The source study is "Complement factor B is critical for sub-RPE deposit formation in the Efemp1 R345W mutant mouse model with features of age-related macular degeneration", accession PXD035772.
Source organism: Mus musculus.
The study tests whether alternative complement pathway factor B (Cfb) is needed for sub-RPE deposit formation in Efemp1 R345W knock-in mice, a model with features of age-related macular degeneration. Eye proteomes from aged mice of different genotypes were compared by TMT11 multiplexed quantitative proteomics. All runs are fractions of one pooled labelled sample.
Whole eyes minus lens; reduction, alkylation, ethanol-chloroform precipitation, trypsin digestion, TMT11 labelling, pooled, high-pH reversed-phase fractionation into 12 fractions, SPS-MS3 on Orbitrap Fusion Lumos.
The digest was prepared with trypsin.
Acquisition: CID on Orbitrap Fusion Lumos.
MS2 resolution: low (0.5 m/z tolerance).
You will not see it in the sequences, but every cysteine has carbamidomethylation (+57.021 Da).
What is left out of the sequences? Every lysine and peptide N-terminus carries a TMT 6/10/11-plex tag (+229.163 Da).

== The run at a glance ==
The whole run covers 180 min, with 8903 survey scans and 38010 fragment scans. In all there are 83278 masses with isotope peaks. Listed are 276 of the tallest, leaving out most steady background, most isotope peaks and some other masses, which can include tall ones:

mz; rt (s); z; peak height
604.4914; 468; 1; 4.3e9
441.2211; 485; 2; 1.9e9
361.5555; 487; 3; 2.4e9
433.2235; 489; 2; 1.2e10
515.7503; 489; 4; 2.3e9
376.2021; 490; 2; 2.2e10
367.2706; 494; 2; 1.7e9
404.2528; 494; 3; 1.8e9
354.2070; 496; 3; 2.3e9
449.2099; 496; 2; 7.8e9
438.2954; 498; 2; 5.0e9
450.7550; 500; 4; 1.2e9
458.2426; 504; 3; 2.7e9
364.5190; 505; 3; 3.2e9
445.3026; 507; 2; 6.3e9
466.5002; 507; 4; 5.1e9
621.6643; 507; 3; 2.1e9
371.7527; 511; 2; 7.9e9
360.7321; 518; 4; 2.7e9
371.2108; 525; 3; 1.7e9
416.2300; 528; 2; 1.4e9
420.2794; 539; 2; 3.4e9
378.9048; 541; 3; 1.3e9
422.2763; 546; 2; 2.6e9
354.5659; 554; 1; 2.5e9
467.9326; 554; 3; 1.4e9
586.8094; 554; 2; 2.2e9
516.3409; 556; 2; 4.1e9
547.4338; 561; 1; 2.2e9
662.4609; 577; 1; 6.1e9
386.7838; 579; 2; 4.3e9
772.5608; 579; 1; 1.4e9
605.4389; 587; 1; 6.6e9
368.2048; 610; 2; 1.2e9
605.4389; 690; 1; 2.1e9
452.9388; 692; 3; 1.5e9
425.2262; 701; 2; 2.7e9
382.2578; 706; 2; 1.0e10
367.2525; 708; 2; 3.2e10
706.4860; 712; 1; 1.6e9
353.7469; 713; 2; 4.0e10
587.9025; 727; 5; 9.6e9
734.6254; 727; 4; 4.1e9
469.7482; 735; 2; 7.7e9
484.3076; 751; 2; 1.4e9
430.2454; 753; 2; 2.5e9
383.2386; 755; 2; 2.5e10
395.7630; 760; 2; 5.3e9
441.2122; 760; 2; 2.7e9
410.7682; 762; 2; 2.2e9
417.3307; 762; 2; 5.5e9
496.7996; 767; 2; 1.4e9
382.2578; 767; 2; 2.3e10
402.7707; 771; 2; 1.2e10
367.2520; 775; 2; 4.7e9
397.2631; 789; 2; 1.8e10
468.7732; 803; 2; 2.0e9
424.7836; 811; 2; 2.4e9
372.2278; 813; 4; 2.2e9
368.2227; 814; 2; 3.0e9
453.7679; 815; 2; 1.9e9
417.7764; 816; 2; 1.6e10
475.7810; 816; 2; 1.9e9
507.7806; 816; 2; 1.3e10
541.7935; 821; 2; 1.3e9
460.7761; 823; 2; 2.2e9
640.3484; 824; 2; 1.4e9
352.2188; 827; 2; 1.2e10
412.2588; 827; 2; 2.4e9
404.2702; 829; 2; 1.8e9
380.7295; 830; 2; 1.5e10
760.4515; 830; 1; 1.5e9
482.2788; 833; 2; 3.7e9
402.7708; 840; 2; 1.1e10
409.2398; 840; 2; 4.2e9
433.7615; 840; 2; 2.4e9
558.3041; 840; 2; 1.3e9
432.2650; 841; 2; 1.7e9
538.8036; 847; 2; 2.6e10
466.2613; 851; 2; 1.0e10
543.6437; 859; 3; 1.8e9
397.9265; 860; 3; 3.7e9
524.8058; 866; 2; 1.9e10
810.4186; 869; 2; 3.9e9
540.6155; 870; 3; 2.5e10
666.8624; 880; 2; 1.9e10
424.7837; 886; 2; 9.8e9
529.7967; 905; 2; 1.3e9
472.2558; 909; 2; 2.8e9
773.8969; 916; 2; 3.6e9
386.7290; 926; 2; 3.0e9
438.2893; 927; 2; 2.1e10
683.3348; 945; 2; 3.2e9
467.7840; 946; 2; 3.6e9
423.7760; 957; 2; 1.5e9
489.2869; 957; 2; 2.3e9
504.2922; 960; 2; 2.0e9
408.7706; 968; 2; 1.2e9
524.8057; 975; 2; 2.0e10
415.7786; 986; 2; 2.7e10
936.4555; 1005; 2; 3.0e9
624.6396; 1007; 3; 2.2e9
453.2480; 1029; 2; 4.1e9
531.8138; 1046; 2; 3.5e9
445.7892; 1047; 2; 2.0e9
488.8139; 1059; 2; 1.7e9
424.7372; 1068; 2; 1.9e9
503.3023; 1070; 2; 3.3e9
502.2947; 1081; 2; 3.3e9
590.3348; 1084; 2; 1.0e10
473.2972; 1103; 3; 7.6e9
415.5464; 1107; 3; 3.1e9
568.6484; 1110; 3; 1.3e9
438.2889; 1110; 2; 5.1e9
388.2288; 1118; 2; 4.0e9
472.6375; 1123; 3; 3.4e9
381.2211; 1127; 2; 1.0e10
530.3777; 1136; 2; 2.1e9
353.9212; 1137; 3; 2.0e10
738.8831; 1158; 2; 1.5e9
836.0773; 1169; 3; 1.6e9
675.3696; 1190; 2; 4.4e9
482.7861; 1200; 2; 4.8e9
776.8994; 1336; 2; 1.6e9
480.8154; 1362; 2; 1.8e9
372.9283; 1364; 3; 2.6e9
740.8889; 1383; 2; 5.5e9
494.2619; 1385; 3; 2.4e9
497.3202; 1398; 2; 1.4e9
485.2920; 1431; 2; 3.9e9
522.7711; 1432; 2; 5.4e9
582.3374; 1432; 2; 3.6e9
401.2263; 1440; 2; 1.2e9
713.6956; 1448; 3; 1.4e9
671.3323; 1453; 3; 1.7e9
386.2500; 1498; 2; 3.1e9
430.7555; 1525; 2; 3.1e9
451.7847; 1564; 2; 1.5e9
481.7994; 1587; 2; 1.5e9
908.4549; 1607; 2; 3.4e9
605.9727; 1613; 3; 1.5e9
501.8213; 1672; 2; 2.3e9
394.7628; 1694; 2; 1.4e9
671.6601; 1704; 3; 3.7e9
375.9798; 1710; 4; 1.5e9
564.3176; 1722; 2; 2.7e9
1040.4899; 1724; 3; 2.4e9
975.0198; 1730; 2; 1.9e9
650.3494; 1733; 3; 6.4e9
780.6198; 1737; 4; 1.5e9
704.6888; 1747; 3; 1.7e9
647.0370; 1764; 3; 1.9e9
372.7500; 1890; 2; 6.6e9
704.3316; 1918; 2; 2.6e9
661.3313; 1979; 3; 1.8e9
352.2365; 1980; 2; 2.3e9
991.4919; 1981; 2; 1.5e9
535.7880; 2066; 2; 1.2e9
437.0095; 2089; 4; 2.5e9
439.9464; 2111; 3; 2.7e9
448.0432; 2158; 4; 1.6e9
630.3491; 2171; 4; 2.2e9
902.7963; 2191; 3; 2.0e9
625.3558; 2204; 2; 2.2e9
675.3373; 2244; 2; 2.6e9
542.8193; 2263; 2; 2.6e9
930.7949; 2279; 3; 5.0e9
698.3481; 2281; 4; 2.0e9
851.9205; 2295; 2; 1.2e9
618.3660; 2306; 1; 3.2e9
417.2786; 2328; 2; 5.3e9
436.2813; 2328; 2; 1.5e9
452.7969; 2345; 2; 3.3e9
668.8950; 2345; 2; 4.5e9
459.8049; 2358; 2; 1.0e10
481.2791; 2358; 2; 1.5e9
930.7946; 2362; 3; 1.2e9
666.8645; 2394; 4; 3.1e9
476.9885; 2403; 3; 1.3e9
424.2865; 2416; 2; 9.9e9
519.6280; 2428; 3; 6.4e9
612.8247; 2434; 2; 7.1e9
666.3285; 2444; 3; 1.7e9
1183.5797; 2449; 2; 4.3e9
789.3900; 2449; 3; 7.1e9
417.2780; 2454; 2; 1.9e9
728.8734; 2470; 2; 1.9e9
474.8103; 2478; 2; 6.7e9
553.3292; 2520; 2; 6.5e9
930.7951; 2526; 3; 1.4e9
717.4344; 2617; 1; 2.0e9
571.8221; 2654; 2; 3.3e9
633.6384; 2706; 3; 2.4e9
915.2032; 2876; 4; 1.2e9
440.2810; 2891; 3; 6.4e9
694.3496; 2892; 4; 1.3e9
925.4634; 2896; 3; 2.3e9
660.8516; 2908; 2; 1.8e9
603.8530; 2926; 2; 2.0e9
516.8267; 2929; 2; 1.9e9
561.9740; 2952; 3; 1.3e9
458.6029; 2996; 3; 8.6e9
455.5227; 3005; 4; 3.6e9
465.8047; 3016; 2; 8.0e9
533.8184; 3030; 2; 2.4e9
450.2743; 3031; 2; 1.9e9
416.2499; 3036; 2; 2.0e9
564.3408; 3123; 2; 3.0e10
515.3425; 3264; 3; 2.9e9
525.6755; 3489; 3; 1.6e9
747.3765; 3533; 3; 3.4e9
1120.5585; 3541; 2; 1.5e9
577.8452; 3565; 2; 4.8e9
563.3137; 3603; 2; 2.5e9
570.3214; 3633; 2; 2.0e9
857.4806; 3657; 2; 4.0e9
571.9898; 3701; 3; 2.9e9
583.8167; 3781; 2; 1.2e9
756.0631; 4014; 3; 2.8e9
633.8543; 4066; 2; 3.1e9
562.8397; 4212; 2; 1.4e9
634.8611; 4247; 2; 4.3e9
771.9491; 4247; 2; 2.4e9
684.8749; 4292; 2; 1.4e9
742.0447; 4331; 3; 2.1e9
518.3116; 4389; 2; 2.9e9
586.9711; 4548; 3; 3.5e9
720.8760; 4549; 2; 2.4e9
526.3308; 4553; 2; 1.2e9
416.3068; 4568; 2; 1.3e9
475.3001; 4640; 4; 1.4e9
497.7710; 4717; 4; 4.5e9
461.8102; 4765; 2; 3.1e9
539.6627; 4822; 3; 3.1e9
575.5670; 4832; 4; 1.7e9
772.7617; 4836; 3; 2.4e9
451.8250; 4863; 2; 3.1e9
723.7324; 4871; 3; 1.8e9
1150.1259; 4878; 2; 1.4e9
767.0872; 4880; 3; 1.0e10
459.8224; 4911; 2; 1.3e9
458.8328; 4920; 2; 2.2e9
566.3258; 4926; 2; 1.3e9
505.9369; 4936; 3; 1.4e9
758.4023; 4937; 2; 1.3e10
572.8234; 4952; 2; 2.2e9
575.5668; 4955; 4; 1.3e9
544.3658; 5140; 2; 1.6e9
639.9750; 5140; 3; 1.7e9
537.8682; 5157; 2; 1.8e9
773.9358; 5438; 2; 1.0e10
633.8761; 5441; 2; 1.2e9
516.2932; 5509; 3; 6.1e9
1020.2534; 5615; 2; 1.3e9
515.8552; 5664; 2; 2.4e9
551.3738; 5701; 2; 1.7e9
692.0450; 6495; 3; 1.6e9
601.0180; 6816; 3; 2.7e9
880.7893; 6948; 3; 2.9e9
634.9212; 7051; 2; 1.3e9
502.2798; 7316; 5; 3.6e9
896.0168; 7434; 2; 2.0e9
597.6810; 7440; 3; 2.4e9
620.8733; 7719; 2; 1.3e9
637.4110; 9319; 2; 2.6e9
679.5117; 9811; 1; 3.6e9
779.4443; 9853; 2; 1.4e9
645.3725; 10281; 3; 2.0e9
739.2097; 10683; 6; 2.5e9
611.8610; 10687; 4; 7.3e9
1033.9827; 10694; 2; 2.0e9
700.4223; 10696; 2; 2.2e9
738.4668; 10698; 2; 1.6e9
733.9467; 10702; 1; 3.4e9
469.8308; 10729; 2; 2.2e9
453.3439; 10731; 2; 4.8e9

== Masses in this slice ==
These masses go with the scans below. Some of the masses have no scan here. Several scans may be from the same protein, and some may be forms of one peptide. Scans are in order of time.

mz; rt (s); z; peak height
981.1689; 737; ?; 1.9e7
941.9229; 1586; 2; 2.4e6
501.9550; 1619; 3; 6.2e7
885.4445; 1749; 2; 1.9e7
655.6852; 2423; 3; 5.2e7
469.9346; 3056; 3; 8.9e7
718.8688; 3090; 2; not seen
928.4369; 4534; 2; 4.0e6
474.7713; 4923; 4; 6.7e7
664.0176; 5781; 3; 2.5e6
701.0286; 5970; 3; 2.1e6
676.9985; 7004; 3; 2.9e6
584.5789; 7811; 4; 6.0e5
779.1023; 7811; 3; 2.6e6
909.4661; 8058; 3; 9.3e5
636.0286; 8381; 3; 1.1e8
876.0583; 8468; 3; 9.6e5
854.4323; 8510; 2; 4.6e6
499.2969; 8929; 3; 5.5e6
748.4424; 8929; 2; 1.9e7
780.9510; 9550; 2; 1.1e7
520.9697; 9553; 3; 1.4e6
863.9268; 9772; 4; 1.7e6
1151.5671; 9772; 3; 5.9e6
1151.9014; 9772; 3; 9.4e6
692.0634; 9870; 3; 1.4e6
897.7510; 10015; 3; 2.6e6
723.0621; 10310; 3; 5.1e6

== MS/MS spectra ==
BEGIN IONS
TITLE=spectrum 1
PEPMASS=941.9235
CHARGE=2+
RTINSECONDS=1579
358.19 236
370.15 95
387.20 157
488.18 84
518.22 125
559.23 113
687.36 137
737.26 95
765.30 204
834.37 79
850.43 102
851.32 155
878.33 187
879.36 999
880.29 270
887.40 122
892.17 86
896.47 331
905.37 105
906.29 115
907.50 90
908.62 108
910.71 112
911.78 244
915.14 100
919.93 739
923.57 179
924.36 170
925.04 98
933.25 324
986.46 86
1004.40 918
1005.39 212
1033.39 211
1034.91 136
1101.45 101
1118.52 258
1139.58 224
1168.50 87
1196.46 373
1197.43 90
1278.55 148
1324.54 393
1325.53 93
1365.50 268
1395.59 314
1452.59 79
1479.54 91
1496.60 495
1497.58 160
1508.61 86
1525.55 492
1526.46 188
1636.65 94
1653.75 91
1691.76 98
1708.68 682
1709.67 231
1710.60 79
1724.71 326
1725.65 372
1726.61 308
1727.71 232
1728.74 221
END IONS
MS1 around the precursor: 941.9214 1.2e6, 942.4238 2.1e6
Rank 1: QCSCNPGYQATPDR
How sure: 99%
Assigned peaks: 387.20 [y3]; 488.18 [y4]; 559.23 [y5]; 687.36 [y6]; 850.43 [y7]; 1004.40 [y9]; 1118.52 [y10]; 1278.55 [y11]; 1365.50 [y12]; 1525.55 [y13]; 358.19 [b1]; 518.22 [b2]; 765.30 [b4]; 879.36 [b5]; 1033.39 [b7]; 1196.46 [b8]; 1324.54 [b9]; 1395.59 [b10]; 1496.60 [b11]; 1708.68 [b13]; 370.15 [y3-NH3]; 986.46 [y9-H2O]; 1101.45 [y10-NH3]; 1508.61 [y13-NH3]; 1479.54 [b11-NH3]; 737.26 [a4]; 851.32 [a5]; 1168.50 [a8]; 933.25 [precursor-H2O^2]; 880.29 [b5+i]; 1005.39 [y9+i]; 1197.43 [b8+i]; 1325.53 [b9+i]; 1497.58 [b11+i]; 1526.46 [y13+i]; 1709.67 [b13+i]

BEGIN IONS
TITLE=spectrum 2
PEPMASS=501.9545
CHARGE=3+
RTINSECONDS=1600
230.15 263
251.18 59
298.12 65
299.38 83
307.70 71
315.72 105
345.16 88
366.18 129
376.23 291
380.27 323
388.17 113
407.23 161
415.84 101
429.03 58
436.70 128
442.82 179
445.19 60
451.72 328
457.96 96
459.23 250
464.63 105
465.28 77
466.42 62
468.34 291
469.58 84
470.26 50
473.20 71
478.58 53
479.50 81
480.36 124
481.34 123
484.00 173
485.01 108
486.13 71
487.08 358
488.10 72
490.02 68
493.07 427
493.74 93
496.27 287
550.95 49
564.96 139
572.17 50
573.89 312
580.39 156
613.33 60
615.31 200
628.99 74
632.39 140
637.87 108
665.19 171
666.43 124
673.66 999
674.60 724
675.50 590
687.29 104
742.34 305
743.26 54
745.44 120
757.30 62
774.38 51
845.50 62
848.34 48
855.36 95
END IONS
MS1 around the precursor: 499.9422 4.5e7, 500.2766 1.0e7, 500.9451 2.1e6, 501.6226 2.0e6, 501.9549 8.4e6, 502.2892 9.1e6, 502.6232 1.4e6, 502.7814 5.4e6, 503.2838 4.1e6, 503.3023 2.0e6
Rank 1: DREELQQK
How sure: 99%
Assigned peaks: 376.23 [y1]; 632.39 [y3]; 745.44 [y4]; 580.39 [y7^2]; 345.16 [b1]; 251.18 [b2^2]; 315.72 [b3^2]; 380.27 [b4^2]; 436.70 [b5^2]; 564.96 [b7^2]; 615.31 [y3-NH3]; 613.33 [b3-NH3]; 496.27 [precursor-H2O^3]

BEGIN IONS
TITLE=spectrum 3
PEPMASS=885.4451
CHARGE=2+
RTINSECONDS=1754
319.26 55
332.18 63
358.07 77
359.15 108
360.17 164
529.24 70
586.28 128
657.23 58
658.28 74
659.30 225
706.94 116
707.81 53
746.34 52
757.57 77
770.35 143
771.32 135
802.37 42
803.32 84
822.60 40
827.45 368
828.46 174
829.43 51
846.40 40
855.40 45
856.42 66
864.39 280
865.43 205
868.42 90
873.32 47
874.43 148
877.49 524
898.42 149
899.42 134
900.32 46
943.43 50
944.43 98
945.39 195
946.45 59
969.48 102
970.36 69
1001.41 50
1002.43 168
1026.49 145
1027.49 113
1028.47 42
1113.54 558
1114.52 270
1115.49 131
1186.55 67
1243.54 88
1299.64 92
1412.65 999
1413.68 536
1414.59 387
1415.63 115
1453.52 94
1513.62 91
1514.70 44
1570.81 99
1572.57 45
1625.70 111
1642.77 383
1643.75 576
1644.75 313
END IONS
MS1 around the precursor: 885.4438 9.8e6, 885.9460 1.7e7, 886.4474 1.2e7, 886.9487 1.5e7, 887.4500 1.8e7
Rank 1: unknown

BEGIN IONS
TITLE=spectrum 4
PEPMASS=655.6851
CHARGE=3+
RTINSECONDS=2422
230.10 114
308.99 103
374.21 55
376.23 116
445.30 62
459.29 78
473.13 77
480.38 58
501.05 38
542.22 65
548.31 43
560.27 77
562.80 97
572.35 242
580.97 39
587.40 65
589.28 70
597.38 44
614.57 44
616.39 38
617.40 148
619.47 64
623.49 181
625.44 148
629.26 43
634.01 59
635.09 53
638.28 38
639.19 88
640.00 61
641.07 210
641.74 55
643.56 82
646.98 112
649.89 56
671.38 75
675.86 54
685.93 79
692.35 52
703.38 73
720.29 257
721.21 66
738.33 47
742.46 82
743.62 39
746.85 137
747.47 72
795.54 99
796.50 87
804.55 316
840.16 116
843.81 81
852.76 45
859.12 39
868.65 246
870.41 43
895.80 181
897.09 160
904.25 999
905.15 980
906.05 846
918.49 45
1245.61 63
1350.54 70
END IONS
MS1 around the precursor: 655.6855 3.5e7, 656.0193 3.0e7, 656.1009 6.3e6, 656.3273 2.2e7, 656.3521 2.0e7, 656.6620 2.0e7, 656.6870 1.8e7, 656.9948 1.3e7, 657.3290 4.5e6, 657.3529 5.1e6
Rank 1: GSVSCPTCQAVGRK
How sure: 99%
Assigned peaks: 376.23 [y1]; 589.28 [y3]; 1245.61 [y9]; 623.49 [y9^2]; 746.85 [y11^2]; 840.16 [y13^2]; 374.21 [b2]; 473.13 [b3]; 560.27 [b4]; 720.29 [b5]; 918.49 [b7]; 639.19 [b10^2]; 795.54 [b13^2]; 572.35 [y3-NH3]; 671.38 [y4-NH3]; 742.46 [y5-NH3]; 542.22 [b4-H2O]; 445.30 [a3]; 649.89 [precursor-H2O^3]; 721.21 [b5+i]; 743.62 [y5-NH3+i]

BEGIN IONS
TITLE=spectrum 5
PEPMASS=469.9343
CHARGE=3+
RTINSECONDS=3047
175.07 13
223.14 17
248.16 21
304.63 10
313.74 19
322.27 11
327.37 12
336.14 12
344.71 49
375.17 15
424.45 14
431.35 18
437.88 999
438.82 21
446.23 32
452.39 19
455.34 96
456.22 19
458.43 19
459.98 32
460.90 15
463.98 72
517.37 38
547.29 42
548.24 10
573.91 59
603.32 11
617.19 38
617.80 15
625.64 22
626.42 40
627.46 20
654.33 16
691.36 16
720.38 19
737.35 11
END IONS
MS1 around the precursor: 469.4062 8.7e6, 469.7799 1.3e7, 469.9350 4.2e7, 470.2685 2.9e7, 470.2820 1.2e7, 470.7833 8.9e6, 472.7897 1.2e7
Rank 1: RSPTW[Trp->Kynurenin]TALSR
How sure: 90%
Assigned peaks: 446.23 [y4]; 547.29 [y5]; 517.37 [b7^2]; 573.91 [b8^2]; 617.19 [b9^2]; 455.34 [b2-H2O]; 463.98 [precursor-H2O^3]; 456.22 [b2-H2O+i]; 548.24 [y5+i]

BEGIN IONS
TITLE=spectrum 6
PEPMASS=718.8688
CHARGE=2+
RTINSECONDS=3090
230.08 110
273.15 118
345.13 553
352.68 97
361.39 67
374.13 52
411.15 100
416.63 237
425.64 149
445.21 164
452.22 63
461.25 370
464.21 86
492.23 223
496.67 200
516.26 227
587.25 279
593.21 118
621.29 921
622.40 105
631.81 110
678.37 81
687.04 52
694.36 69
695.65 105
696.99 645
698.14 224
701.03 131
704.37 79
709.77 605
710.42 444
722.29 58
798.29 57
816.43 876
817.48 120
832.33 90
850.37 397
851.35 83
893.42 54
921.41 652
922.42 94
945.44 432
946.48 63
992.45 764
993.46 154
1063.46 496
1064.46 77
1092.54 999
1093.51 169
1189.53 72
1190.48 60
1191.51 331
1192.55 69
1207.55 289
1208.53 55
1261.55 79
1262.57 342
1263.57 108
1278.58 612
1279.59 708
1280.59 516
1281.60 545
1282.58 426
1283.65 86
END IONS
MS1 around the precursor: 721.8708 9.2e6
Rank 1: DFETQAAAQAR
How sure: 99%
Assigned peaks: 374.13 [y3]; 445.21 [y4]; 516.26 [y5]; 587.25 [y6]; 816.43 [y8]; 945.44 [y9]; 1092.54 [y10]; 345.13 [b1]; 492.23 [b2]; 621.29 [b3]; 722.29 [b4]; 850.37 [b5]; 921.41 [b6]; 992.45 [b7]; 1063.46 [b8]; 1191.51 [b9]; 1262.57 [b10]; 798.29 [y8-H2O]; 704.37 [b4-H2O]; 832.33 [b5-H2O]; 464.21 [a2]; 593.21 [a3]; 694.36 [a4]; 893.42 [a6]; 709.77 [precursor-H2O^2]; 622.40 [b3+i]; 817.48 [y8+i]; 851.35 [b5+i]; 922.42 [b6+i]; 946.48 [y9+i]; 993.46 [b7+i]; 1064.46 [b8+i]; 1093.51 [y10+i]; 1192.55 [b9+i]; 1263.57 [b10+i]

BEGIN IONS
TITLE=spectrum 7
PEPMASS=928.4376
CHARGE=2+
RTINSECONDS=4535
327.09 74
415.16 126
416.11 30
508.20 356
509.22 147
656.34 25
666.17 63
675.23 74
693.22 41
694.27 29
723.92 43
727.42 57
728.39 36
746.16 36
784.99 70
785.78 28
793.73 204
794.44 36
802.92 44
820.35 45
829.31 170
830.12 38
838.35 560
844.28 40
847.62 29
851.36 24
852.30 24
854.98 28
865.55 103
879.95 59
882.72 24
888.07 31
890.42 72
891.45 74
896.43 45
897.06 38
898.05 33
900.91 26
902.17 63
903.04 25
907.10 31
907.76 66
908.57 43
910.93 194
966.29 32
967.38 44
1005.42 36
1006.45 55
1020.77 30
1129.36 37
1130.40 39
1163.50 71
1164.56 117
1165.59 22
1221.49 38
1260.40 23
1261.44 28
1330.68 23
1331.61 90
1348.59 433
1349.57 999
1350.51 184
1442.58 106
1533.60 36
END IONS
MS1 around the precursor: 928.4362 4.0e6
Rank 1: GQPGSAYDGTGQPSAAY
How sure: 99%
Assigned peaks: 508.20 [y5]; 693.22 [y7]; 794.44 [y8]; 851.36 [y9]; 966.29 [y10]; 1129.36 [y11]; 415.16 [b2]; 656.34 [b5]; 727.42 [b6]; 890.42 [b7]; 1005.42 [b8]; 1163.50 [b10]; 1348.59 [b12]; 675.23 [y7-H2O]; 1330.68 [b12-H2O]; 1331.61 [b12-NH3]; 416.11 [b2+i]; 509.22 [y5+i]

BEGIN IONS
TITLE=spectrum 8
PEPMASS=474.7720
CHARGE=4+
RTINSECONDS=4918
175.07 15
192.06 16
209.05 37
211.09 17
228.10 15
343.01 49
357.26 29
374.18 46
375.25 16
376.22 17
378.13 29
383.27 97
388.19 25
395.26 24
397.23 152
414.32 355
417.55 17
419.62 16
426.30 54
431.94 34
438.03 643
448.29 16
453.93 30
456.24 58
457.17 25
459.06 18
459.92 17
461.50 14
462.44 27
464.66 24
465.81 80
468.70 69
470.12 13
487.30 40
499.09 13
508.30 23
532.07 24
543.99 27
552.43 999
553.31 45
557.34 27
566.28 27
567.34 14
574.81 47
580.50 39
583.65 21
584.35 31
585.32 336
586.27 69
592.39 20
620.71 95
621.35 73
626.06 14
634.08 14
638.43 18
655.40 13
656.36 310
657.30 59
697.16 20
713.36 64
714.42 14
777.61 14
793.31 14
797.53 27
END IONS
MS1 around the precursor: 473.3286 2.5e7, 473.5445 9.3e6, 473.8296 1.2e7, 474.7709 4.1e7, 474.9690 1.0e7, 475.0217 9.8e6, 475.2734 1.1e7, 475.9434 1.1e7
Rank 1: LLEAHYARPEIAQR
How sure: 99%
Assigned peaks: 374.18 [y3]; 487.30 [y4]; 713.36 [y6]; 552.43 [y9^2]; 620.71 [y10^2]; 414.32 [y10^3]; 438.03 [y11^3]; 456.24 [b2]; 585.32 [b3]; 397.23 [b5^2]; 797.53 [b12^2]; 557.34 [a3]; 656.36 [b4 or y11^2]; 375.25 [y3+i]; 457.17 [b2+i]; 586.27 [b3+i]; 714.42 [y6+i]

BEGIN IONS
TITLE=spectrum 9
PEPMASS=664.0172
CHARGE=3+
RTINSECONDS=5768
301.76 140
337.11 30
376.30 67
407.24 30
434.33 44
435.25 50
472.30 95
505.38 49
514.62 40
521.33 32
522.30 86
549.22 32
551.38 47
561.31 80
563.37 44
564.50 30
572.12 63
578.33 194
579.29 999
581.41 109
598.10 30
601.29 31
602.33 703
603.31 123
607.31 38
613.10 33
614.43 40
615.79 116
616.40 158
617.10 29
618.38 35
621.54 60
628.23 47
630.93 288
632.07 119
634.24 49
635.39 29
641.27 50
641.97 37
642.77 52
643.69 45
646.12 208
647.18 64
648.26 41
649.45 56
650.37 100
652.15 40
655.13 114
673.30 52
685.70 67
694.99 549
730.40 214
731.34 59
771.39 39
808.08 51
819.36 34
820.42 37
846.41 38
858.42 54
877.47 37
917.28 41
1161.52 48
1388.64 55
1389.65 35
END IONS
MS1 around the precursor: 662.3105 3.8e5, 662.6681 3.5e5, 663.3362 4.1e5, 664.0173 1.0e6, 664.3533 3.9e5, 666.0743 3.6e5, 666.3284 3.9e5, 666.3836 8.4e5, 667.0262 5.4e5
Rank 1: ELPDSSSTDVGAPEK
How sure: 99%
Assigned peaks: 376.30 [y1]; 505.38 [y2]; 602.33 [y3]; 301.76 [y3^2]; 673.30 [y4]; 730.40 [y5]; 472.30 [b2]; 771.39 [b5]; 858.42 [b6]; 1161.52 [b9]; 581.41 [b9^2]; 630.93 [b10^2]; 1388.64 [b12]; 694.99 [b12^2]; 551.38 [b3-H2O]; 650.37 [b11-H2O^2]; 603.31 [y3+i]; 731.34 [y5+i]; 1389.65 [b12+i]

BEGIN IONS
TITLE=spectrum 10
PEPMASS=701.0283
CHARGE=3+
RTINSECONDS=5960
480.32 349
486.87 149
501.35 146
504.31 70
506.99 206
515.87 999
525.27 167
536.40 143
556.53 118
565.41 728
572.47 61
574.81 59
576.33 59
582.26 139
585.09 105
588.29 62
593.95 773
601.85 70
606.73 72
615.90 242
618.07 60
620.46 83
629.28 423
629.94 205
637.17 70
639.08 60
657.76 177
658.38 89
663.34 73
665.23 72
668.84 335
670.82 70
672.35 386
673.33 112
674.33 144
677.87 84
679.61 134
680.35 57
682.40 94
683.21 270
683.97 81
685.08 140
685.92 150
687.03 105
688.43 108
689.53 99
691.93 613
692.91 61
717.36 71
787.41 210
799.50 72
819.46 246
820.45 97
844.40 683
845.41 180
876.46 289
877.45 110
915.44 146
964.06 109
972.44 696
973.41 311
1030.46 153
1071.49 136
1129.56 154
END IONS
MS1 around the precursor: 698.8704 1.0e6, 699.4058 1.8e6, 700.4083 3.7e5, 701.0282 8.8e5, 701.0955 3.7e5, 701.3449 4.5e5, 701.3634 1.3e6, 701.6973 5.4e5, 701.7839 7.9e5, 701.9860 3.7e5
Rank 1: GTISENQAVGAGDPASELR
How sure: 99%
Assigned peaks: 504.31 [y4]; 672.35 [y6]; 787.41 [y7]; 844.40 [y8]; 915.44 [y9]; 972.44 [y10]; 486.87 [y10^2]; 1071.49 [y11]; 536.40 [y11^2]; 501.35 [b3]; 588.29 [b4]; 717.36 [b5]; 1030.46 [b8]; 515.87 [b8^2]; 1129.56 [b9]; 565.41 [b9^2]; 593.95 [b10^2]; 629.28 [b11^2]; 657.76 [b12^2]; 799.50 [b15^2]; 964.06 [b18^2]; 620.46 [b11-H2O^2]; 673.33 [y6+i]; 845.41 [y8+i]; 973.41 [y10+i]

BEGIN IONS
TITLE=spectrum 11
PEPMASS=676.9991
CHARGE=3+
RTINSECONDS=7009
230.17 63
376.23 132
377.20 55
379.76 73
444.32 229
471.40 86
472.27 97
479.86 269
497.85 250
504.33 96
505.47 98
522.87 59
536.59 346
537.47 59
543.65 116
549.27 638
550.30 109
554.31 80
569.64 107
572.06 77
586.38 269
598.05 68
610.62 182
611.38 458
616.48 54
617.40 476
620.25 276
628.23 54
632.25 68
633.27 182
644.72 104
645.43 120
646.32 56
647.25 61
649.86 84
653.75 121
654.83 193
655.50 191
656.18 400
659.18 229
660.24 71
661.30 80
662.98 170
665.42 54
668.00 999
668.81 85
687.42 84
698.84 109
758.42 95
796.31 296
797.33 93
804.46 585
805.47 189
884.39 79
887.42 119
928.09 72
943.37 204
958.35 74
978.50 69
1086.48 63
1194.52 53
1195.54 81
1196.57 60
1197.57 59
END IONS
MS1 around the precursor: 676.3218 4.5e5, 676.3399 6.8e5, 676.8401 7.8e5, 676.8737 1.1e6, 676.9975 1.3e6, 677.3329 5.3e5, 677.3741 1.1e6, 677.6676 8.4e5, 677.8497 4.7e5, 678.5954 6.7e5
Rank 1: AAVSEAEAQFYEQNSR
How sure: 99%
Assigned peaks: 376.23 [y3]; 504.33 [y4]; 633.27 [y5]; 796.31 [y6]; 943.37 [y7]; 472.27 [y7^2]; 536.59 [y8^2]; 687.42 [b5]; 758.42 [b6]; 887.42 [b7]; 444.32 [b7^2]; 958.35 [b8]; 479.86 [b8^2]; 1086.48 [b9]; 543.65 [b9^2]; 617.40 [b10^2]; 698.84 [b11^2]; 884.39 [b14^2]; 928.09 [b15^2]; 662.98 [y11-H2O^2]; 797.33 [y6+i]

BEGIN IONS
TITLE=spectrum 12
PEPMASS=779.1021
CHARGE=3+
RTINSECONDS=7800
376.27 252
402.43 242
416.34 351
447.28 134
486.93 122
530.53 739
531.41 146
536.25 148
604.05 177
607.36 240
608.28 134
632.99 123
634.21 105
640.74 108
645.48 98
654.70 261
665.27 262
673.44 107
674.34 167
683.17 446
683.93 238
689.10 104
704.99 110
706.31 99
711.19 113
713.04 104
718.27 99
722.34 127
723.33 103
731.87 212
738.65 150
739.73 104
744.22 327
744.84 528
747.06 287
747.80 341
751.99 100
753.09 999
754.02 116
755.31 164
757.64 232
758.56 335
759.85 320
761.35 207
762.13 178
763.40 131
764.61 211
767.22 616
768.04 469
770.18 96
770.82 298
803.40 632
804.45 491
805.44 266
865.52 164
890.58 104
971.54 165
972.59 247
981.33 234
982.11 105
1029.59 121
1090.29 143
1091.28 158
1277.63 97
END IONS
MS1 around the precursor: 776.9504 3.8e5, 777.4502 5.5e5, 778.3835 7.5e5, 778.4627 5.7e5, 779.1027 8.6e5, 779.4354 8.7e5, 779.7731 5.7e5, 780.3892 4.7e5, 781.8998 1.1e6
Rank 1: KEDIDFTGPAPVCAK
How sure: 99%
Assigned peaks: 376.27 [y1]; 447.28 [y2]; 607.36 [y3]; 706.31 [y4]; 803.40 [y5]; 402.43 [y5^2]; 971.54 [y7]; 753.09 [y12^2]; 416.34 [b3^2]; 530.53 [b5^2]; 604.05 [b6^2]; 654.70 [b7^2]; 683.17 [b8^2]; 731.87 [b9^2]; 767.22 [b10^2]; 645.48 [b7-H2O^2]

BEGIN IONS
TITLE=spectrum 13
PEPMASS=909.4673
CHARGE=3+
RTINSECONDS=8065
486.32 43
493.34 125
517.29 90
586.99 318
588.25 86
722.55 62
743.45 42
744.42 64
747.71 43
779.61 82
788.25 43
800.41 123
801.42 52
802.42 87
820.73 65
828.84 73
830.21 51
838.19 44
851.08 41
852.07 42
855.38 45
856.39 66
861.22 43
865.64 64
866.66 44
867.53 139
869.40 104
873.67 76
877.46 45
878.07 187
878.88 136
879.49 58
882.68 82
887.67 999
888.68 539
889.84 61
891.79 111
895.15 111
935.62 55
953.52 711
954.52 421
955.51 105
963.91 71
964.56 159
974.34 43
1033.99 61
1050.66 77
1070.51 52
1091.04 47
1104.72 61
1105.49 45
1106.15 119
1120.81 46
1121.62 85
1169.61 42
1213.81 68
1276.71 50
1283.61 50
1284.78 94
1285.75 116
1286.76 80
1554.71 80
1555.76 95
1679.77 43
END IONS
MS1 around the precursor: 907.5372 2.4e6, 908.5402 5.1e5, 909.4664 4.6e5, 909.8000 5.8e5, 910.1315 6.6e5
Rank 1: ASEAPDRTDATVNTDPLQELTPR
How sure: 99%
Assigned peaks: 486.32 [y4]; 743.45 [y6]; 856.39 [y7]; 953.52 [y8]; 1169.61 [y10]; 1283.61 [y11]; 1554.71 [y14]; 963.91 [y17^2]; 1213.81 [y22^2]; 517.29 [b3]; 588.25 [b4]; 800.41 [b6]; 586.99 [b9^2]; 722.55 [b12^2]; 779.61 [b13^2]; 830.21 [b14^2]; 887.67 [b15^2]; 1276.71 [b22^2]; 935.62 [y8-H2O]; 1050.66 [y9-H2O]; 801.42 [b6+i]; 954.52 [y8+i]; 1555.76 [y14+i]

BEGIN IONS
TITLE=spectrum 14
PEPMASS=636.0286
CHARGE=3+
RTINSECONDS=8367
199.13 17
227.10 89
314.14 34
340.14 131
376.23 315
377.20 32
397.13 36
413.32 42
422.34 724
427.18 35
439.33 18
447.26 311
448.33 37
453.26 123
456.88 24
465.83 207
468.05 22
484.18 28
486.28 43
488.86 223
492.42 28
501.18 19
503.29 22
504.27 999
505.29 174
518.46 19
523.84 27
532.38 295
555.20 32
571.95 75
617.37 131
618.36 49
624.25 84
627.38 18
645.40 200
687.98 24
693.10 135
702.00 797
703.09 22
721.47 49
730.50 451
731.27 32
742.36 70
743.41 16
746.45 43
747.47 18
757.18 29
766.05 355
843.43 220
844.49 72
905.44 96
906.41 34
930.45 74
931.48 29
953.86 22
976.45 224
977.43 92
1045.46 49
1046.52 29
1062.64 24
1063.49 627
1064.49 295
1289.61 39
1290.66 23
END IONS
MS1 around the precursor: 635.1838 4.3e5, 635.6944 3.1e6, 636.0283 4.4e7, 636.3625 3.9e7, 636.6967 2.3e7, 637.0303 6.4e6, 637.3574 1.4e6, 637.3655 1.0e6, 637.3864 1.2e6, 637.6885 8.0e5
Rank 1: LVADNYASPELGAK
How sure: 99%
Assigned peaks: 376.23 [y1]; 447.26 [y2]; 504.27 [y3]; 617.37 [y4]; 746.45 [y5]; 843.43 [y6]; 422.34 [y6^2]; 930.45 [y7]; 465.83 [y7^2]; 742.36 [b5]; 905.44 [b6]; 453.26 [b6^2]; 976.45 [b7]; 488.86 [b7^2]; 1063.49 [b8]; 532.38 [b8^2]; 1289.61 [b10]; 645.40 [b10^2]; 702.00 [b11^2]; 730.50 [b12^2]; 766.05 [b13^2]; 486.28 [y3-H2O]; 456.88 [y7-H2O^2]; 492.42 [y8-H2O^2]; 1045.46 [b8-H2O]; 571.95 [b9-H2O^2]; 693.10 [b11-H2O^2]; 721.47 [b12-H2O^2]; 377.20 [y1+i]; 448.33 [y2+i]; 505.29 [y3+i]; 618.36 [y4+i]; 743.41 [b5+i]; 747.47 [y5+i]; 844.49 [y6+i]; 906.41 [b6+i]; 931.48 [y7+i]; 977.43 [b7+i]; 1064.49 [b8+i]; 1290.66 [b10+i]

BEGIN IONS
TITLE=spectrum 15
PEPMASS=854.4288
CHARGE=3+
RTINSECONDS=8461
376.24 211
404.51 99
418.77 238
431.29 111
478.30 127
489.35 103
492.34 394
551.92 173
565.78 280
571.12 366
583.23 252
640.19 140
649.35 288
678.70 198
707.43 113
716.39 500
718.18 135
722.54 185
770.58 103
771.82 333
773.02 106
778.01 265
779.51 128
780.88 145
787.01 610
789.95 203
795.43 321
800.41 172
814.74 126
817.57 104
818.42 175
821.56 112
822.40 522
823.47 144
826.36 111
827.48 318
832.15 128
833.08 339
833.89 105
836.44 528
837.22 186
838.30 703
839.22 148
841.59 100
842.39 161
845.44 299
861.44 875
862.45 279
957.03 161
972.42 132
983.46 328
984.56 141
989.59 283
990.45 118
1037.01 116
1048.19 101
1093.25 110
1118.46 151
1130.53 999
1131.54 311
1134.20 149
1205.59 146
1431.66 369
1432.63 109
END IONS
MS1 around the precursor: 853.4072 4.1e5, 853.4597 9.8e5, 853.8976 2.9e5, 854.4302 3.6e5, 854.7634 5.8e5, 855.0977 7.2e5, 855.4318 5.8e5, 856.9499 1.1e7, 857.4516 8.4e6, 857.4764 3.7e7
Rank 1: SEHGPVFFPESEQPDCLK
How sure: 99%
Assigned peaks: 376.24 [y1]; 489.35 [y2]; 649.35 [y3]; 861.44 [y5]; 431.29 [y5^2]; 989.59 [y6]; 1118.46 [y7]; 1205.59 [y8]; 1431.66 [y10]; 716.39 [y10^2]; 789.95 [y11^2]; 583.23 [b3]; 640.19 [b4]; 836.44 [b6]; 418.77 [b6^2]; 983.46 [b7]; 492.34 [b7^2]; 1130.53 [b8]; 565.78 [b8^2]; 678.70 [b10^2]; 722.54 [b11^2]; 787.01 [b12^2]; 957.03 [b15^2]; 1037.01 [b16^2]; 972.42 [y6-NH3]; 707.43 [y10-H2O^2]; 780.88 [y11-H2O^2]; 818.42 [b6-H2O]; 778.01 [b12-H2O^2]; 862.45 [y5+i]; 984.56 [b7+i]; 990.45 [y6+i]; 1131.54 [b8+i]; 1432.63 [y10+i]

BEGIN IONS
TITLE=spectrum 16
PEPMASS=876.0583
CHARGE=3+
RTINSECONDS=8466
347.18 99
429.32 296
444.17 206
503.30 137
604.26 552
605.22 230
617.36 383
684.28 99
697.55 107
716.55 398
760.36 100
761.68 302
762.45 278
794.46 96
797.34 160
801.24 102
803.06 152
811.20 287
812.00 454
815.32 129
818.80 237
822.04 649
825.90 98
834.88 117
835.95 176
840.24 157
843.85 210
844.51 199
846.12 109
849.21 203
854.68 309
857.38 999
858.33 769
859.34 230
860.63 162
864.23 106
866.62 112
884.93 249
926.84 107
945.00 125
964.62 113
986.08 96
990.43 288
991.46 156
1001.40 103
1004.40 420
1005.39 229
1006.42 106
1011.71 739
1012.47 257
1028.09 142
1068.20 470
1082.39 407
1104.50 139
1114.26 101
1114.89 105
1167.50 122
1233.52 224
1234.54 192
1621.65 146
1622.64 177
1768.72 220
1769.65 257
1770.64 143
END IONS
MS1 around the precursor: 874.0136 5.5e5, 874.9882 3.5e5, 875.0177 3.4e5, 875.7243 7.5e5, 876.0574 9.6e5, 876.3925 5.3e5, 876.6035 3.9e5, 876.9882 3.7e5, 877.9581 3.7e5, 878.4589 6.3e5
Rank 1: GVTCEDVNECEVFPGVCPN[Deamidated]GR isolated at M+1
How sure: 65%
Assigned peaks: 347.18 [y3]; 444.17 [y4]; 604.26 [y5]; 760.36 [y7]; 857.38 [y8]; 429.32 [y8^2]; 1004.40 [y9]; 818.80 [y14^2]; 990.43 [b7]; 1104.50 [b8]; 1233.52 [b9]; 697.55 [b10^2]; 1621.65 [b12]; 811.20 [b12^2]; 1768.72 [b13]; 884.93 [b13^2]; 1011.71 [b16^2]; 840.24 [y8-NH3]; 1082.39 [b17-H2O^2]; 761.68 [b11^2 or y13^2]; 605.22 [y5+i]; 991.46 [b7+i]; 1005.39 [y9+i]; 1234.54 [b9+i]; 1622.64 [b12+i]; 1769.65 [b13+i]

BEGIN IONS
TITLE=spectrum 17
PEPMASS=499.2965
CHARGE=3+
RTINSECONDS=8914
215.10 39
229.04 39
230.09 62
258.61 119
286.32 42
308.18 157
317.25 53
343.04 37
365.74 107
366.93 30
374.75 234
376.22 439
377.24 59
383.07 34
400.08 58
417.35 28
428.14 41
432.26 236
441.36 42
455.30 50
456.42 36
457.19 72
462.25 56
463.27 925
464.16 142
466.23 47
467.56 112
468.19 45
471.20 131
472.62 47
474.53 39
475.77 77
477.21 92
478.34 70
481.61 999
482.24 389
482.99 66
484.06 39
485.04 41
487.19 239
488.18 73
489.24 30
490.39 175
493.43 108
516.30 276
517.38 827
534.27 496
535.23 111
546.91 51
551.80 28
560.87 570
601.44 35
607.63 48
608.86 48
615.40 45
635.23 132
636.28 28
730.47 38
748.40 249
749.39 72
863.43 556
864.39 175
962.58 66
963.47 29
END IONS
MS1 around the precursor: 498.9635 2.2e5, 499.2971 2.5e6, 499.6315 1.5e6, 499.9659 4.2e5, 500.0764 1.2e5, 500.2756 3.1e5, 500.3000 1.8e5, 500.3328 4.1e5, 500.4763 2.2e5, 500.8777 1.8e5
Rank 1: EYLIDVASK
How sure: 99%
Assigned peaks: 376.22 [y1]; 463.27 [y2]; 534.27 [y3]; 317.25 [y4^2]; 635.23 [b3]; 863.43 [b5]; 432.26 [b5^2]; 962.58 [b6]; 481.61 [b6^2]; 517.38 [b7^2]; 560.87 [b8^2]; 516.30 [y3-H2O]; 615.40 [y4-H2O]; 308.18 [y4-H2O^2]; 365.74 [b4-H2O^2 or y5-H2O^2]; 374.75 [y5^2 or b4^2]; 748.40 [y5 or b4]; 493.43 [precursor-H2O^3]; 377.24 [y1+i]; 464.16 [y2+i]; 535.23 [y3+i]; 636.28 [b3+i]; 864.39 [b5+i]; 963.47 [b6+i]

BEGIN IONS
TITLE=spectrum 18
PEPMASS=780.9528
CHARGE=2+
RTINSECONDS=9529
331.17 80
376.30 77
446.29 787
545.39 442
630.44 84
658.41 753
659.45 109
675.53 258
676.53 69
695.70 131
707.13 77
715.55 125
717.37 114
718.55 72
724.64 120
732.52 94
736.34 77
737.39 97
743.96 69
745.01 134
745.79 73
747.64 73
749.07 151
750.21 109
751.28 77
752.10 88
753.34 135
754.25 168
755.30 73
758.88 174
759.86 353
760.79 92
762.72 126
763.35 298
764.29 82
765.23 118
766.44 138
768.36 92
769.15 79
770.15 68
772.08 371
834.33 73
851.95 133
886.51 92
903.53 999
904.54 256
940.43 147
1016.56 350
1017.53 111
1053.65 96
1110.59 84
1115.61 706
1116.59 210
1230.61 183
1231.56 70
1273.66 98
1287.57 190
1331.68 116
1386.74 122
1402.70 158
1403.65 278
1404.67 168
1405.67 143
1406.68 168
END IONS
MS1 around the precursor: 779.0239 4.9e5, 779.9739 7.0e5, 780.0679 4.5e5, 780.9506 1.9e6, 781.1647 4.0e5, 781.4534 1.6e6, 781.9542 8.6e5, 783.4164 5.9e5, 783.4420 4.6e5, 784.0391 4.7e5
Rank 1: TDVLPGQLGYLR
How sure: 99%
Assigned peaks: 903.53 [y8]; 1016.56 [y9]; 1115.61 [y10]; 1230.61 [y11]; 331.17 [b1]; 446.29 [b2]; 545.39 [b3]; 658.41 [b4]; 940.43 [b7]; 1053.65 [b8]; 1110.59 [b9]; 1273.66 [b10]; 1386.74 [b11]; 886.51 [y8-NH3]; 737.39 [b5-H2O]; 630.44 [a4]; 772.08 [precursor-H2O^2]; 659.45 [b4+i]; 904.54 [y8+i]; 1017.53 [y9+i]; 1116.59 [y10+i]; 1231.56 [y11+i]

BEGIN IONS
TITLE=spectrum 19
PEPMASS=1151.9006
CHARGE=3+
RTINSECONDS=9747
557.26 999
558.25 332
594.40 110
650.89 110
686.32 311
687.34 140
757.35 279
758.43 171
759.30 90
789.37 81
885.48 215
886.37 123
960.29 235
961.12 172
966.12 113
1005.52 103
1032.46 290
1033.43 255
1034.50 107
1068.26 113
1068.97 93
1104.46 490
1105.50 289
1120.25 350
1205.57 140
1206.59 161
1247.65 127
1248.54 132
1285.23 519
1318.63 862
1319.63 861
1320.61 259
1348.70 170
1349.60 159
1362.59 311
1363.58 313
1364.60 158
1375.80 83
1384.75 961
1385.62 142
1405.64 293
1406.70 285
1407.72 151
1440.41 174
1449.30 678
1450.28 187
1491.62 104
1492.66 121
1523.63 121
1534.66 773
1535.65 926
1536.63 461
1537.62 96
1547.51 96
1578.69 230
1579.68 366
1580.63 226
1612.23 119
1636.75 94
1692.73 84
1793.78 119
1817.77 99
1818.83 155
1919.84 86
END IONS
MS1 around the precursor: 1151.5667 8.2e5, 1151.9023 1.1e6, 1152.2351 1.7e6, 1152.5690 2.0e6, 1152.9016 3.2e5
Rank 1: SDTQQSEVTLSEPSVLSSTSQ[Deamidated]FQAEPVEGR
How sure: 65%
Alternative assignments: SDTQQSEVTLSEPSVLSSTSQFQ[Deamidated]AEPVEGR (10%)
Assigned peaks, assuming the first: 557.26 [y5]; 686.32 [y6]; 757.35 [y7]; 885.48 [y8]; 1032.46 [y9]; 1248.54 [y11]; 1349.60 [y12]; 1523.63 [y14]; 1636.75 [y15]; 1919.84 [y18]; 960.29 [y18^2]; 1068.97 [y20^2]; 789.37 [b5]; 1005.52 [b7]; 1104.46 [b8]; 1205.57 [b9]; 1318.63 [b10]; 1405.64 [b11]; 1534.66 [b12]; 1817.77 [b15]; 966.12 [b16^2]; 1285.23 [b22^2]; 1384.75 [b24^2]; 1449.30 [b25^2]; 1547.51 [b27^2]; 1612.23 [b28^2]; 1375.80 [b24-H2O^2]; 558.25 [y5+i]; 687.34 [y6+i]; 758.43 [y7+i]; 886.37 [y8+i]; 1105.50 [b8+i]; 1319.63 [b10+i]; 1406.70 [b11+i]

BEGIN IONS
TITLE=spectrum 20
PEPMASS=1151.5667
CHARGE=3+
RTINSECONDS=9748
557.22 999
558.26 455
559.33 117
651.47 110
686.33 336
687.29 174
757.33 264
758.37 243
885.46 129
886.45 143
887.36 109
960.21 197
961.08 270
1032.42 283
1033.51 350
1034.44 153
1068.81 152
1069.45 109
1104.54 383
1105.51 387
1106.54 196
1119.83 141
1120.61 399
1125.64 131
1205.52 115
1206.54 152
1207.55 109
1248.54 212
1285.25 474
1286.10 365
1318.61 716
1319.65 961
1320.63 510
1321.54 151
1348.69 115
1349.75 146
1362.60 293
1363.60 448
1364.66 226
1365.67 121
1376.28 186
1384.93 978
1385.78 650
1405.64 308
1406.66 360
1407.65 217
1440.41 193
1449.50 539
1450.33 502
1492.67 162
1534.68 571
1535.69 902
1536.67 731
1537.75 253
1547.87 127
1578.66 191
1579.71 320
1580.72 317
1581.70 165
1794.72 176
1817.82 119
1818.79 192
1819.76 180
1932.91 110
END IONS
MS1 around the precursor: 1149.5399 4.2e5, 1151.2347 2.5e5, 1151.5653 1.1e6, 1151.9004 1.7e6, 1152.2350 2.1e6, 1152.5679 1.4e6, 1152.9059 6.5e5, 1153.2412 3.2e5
Rank 1: SDTQQSEVTLSEPSVLSSTSQFQAEPVEGR
How sure: 90%
Assigned peaks: 557.22 [y5]; 686.33 [y6]; 757.33 [y7]; 885.46 [y8]; 1032.42 [y9]; 960.21 [y18^2]; 1104.54 [b8]; 1205.52 [b9]; 1318.61 [b10]; 1405.64 [b11]; 1534.68 [b12]; 1817.82 [b15]; 1348.69 [y12 or b23^2]; 558.26 [y5+i]; 687.29 [y6+i]

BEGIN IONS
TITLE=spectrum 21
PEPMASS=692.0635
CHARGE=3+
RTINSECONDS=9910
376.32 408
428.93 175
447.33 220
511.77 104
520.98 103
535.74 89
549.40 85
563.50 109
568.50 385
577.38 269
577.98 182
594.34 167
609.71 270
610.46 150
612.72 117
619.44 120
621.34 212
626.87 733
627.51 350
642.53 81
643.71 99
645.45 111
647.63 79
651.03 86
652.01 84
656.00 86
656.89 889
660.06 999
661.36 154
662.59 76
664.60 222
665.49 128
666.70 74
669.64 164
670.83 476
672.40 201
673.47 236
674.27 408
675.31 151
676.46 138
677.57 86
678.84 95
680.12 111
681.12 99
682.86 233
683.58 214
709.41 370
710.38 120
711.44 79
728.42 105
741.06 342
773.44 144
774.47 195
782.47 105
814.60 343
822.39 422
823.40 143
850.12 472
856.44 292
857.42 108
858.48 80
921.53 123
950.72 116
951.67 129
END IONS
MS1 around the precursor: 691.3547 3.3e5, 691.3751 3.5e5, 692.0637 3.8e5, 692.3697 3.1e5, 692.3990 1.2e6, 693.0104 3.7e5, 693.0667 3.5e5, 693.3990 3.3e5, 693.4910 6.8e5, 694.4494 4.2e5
Rank 1: THLFQPSLVLDM[Oxidation]AK
How sure: 99%
Assigned peaks: 376.32 [y1]; 447.33 [y2]; 594.34 [y3]; 709.41 [y4]; 822.39 [y5]; 921.53 [y6]; 728.42 [b4]; 856.44 [b5]; 428.93 [b5^2]; 520.98 [b7^2]; 626.87 [b9^2]; 683.58 [b10^2]; 741.06 [b11^2]; 814.60 [b12^2]; 850.12 [b13^2]; 568.50 [b8-H2O^2]; 577.38 [b8^2 or y3-NH3]; 710.38 [y4+i]; 823.40 [y5+i]; 857.42 [b5+i]

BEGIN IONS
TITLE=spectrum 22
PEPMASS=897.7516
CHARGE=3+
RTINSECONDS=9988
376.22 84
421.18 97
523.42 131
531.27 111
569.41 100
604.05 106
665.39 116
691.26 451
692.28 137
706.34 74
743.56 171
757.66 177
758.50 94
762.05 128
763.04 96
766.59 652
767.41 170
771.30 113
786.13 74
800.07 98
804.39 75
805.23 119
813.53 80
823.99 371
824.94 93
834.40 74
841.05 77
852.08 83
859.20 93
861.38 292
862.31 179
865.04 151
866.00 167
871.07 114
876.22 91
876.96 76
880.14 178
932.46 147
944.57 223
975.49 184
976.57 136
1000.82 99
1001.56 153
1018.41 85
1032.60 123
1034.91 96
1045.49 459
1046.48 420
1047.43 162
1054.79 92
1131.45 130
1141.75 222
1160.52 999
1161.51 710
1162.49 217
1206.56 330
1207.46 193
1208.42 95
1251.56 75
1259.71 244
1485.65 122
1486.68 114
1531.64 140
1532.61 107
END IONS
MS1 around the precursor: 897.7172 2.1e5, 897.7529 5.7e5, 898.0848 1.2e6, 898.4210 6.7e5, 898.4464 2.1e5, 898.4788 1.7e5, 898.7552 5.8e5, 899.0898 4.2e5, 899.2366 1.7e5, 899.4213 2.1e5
Rank 1: DINECALDPDICANGICENLR
How sure: 99%
Assigned peaks: 531.27 [y4]; 691.26 [y5]; 804.39 [y6]; 975.49 [y8]; 1046.48 [y9]; 1206.56 [y10]; 604.05 [y10^2]; 1531.64 [y13]; 766.59 [y13^2]; 823.99 [y14^2]; 932.46 [b6]; 1045.49 [b7]; 1160.52 [b8]; 1485.65 [b11]; 743.56 [b11^2]; 859.20 [b13^2]; 944.57 [b15^2]; 1000.82 [b16^2]; 861.38 [y7 or b5]; 692.28 [y5+i]; 976.57 [y8+i]; 1047.43 [y9+i]; 1161.51 [b8+i]; 1207.46 [y10+i]; 1486.68 [b11+i]; 1532.61 [y13+i]

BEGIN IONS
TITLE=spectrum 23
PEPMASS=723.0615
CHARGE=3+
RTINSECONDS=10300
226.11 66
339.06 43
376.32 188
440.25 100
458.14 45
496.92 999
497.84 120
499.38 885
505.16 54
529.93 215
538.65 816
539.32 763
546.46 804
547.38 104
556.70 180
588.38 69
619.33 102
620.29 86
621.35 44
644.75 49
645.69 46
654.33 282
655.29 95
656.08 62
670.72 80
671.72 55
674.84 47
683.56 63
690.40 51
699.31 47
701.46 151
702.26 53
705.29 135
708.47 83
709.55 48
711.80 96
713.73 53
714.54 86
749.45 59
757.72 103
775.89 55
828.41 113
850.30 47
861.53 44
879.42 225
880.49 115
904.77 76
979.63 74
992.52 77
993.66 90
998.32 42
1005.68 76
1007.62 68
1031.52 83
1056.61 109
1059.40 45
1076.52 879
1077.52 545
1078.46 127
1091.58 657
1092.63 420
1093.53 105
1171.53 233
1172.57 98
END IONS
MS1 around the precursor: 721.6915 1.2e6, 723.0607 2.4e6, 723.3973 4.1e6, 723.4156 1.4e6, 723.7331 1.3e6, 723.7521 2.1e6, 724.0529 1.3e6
Rank 1: PMPVPQLVPETEDEK
How sure: 99%
Assigned peaks: 376.32 [y1]; 505.16 [y2]; 620.29 [y3]; 749.45 [y4]; 850.30 [y5]; 1076.52 [y7]; 538.65 [y7^2]; 588.38 [y8^2]; 644.75 [y9^2]; 757.72 [y11^2]; 458.14 [b2]; 654.33 [b4]; 879.42 [b6]; 992.52 [b7]; 496.92 [b7^2]; 1091.58 [b8]; 546.46 [b8^2]; 529.93 [y7-H2O^2]; 861.53 [b6-H2O]; 440.25 [b2-H2O or b6^2]; 621.35 [y3+i]; 655.29 [b4+i]; 880.49 [b6+i]; 1077.52 [y7+i]; 1092.63 [b8+i]

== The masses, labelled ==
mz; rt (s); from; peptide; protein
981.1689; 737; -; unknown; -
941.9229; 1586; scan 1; QCSCNPGYQATPDR; Fbn2
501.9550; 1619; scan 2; DREELQQK; Akap13
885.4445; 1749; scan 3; unknown; -
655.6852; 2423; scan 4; GSVSCPTCQAVGRK; Znf512
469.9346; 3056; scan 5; RSPTW[Trp->Kynurenin]TALSR; Atp1a2
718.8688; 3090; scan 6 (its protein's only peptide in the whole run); DFETQAAAQAR; Clec11a (rests on one peptide)
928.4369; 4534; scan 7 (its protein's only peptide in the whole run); GQPGSAYDGTGQPSAAY; Rbm14 (rests on one peptide)
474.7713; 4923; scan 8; LLEAHYARPEIAQR; Rbp3
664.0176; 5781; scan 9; ELPDSSSTDVGAPEK; Akap13
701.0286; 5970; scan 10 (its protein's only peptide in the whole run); GTISENQAVGAGDPASELR; Dctpp1 (rests on one peptide)
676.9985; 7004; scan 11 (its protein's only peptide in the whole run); AAVSEAEAQFYEQNSR; Naglu (rests on one peptide)
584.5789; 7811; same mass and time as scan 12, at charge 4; KEDIDFTGPAPVCAK; Lars2
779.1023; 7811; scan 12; KEDIDFTGPAPVCAK; Lars2
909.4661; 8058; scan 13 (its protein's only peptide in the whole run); ASEAPDRTDATVNTDPLQELTPR; Kank4 (rests on one peptide)
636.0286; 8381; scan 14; LVADNYASPELGAK; Rbp3
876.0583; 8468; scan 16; GVTCEDVNECEVFPGVCPN[Deamidated]GR isolated at M+1 (uncertain); Fbn2, if the peptide is right
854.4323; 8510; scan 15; SEHGPVFFPESEQPDCLK; Znf512
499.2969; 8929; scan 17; EYLIDVASK; Wfs1
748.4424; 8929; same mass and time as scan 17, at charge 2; EYLIDVASK; Wfs1
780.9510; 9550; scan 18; TDVLPGQLGYLR; Rbp3
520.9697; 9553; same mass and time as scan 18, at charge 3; TDVLPGQLGYLR; Rbp3
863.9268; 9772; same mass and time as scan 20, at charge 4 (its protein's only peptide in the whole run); SDTQQSEVTLSEPSVLSSTSQFQAEPVEGR; Ank2 (or a close relative) (rests on one peptide)
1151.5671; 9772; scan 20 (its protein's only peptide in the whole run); SDTQQSEVTLSEPSVLSSTSQFQAEPVEGR; Ank2 (or a close relative) (rests on one peptide)
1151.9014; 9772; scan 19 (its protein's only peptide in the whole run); SDTQQSEVTLSEPSVLSSTSQ[Deamidated]FQAEPVEGR (uncertain); Ank2 (or a close relative), if the peptide is right (rests on one peptide)
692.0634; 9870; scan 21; THLFQPSLVLDM[Oxidation]AK; Rbp3
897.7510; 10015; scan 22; DINECALDPDICANGICENLR; Fbn2
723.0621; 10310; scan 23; PMPVPQLVPETEDEK; Acot7

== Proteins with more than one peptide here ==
- Scans 1 and 22: 2 peptides of Fibrillin-2 (Fbn2, Q61555). These scans cover residues 761-781 and 1217-1230 of its 2907 residues. Scan 16 may belong here too.
- Scans 2 and 9: 2 peptides of A-kinase anchor protein 13 (Akap13, E9Q394). These scans cover residues 463-477 and 2600-2607 of its 2776 residues.
- Scans 4 and 15: 2 peptides of Zinc finger protein 512 (Znf512, Q69Z99). These scans cover residues 170-183 and 311-328 of its 562 residues.
- Scans 8, 14, 18 and 21: 4 peptides of Retinol-binding protein 3 (Rbp3, P49194). These scans cover residues 20-33, 644-657, 734-745 and 945-958 of its 1234 residues.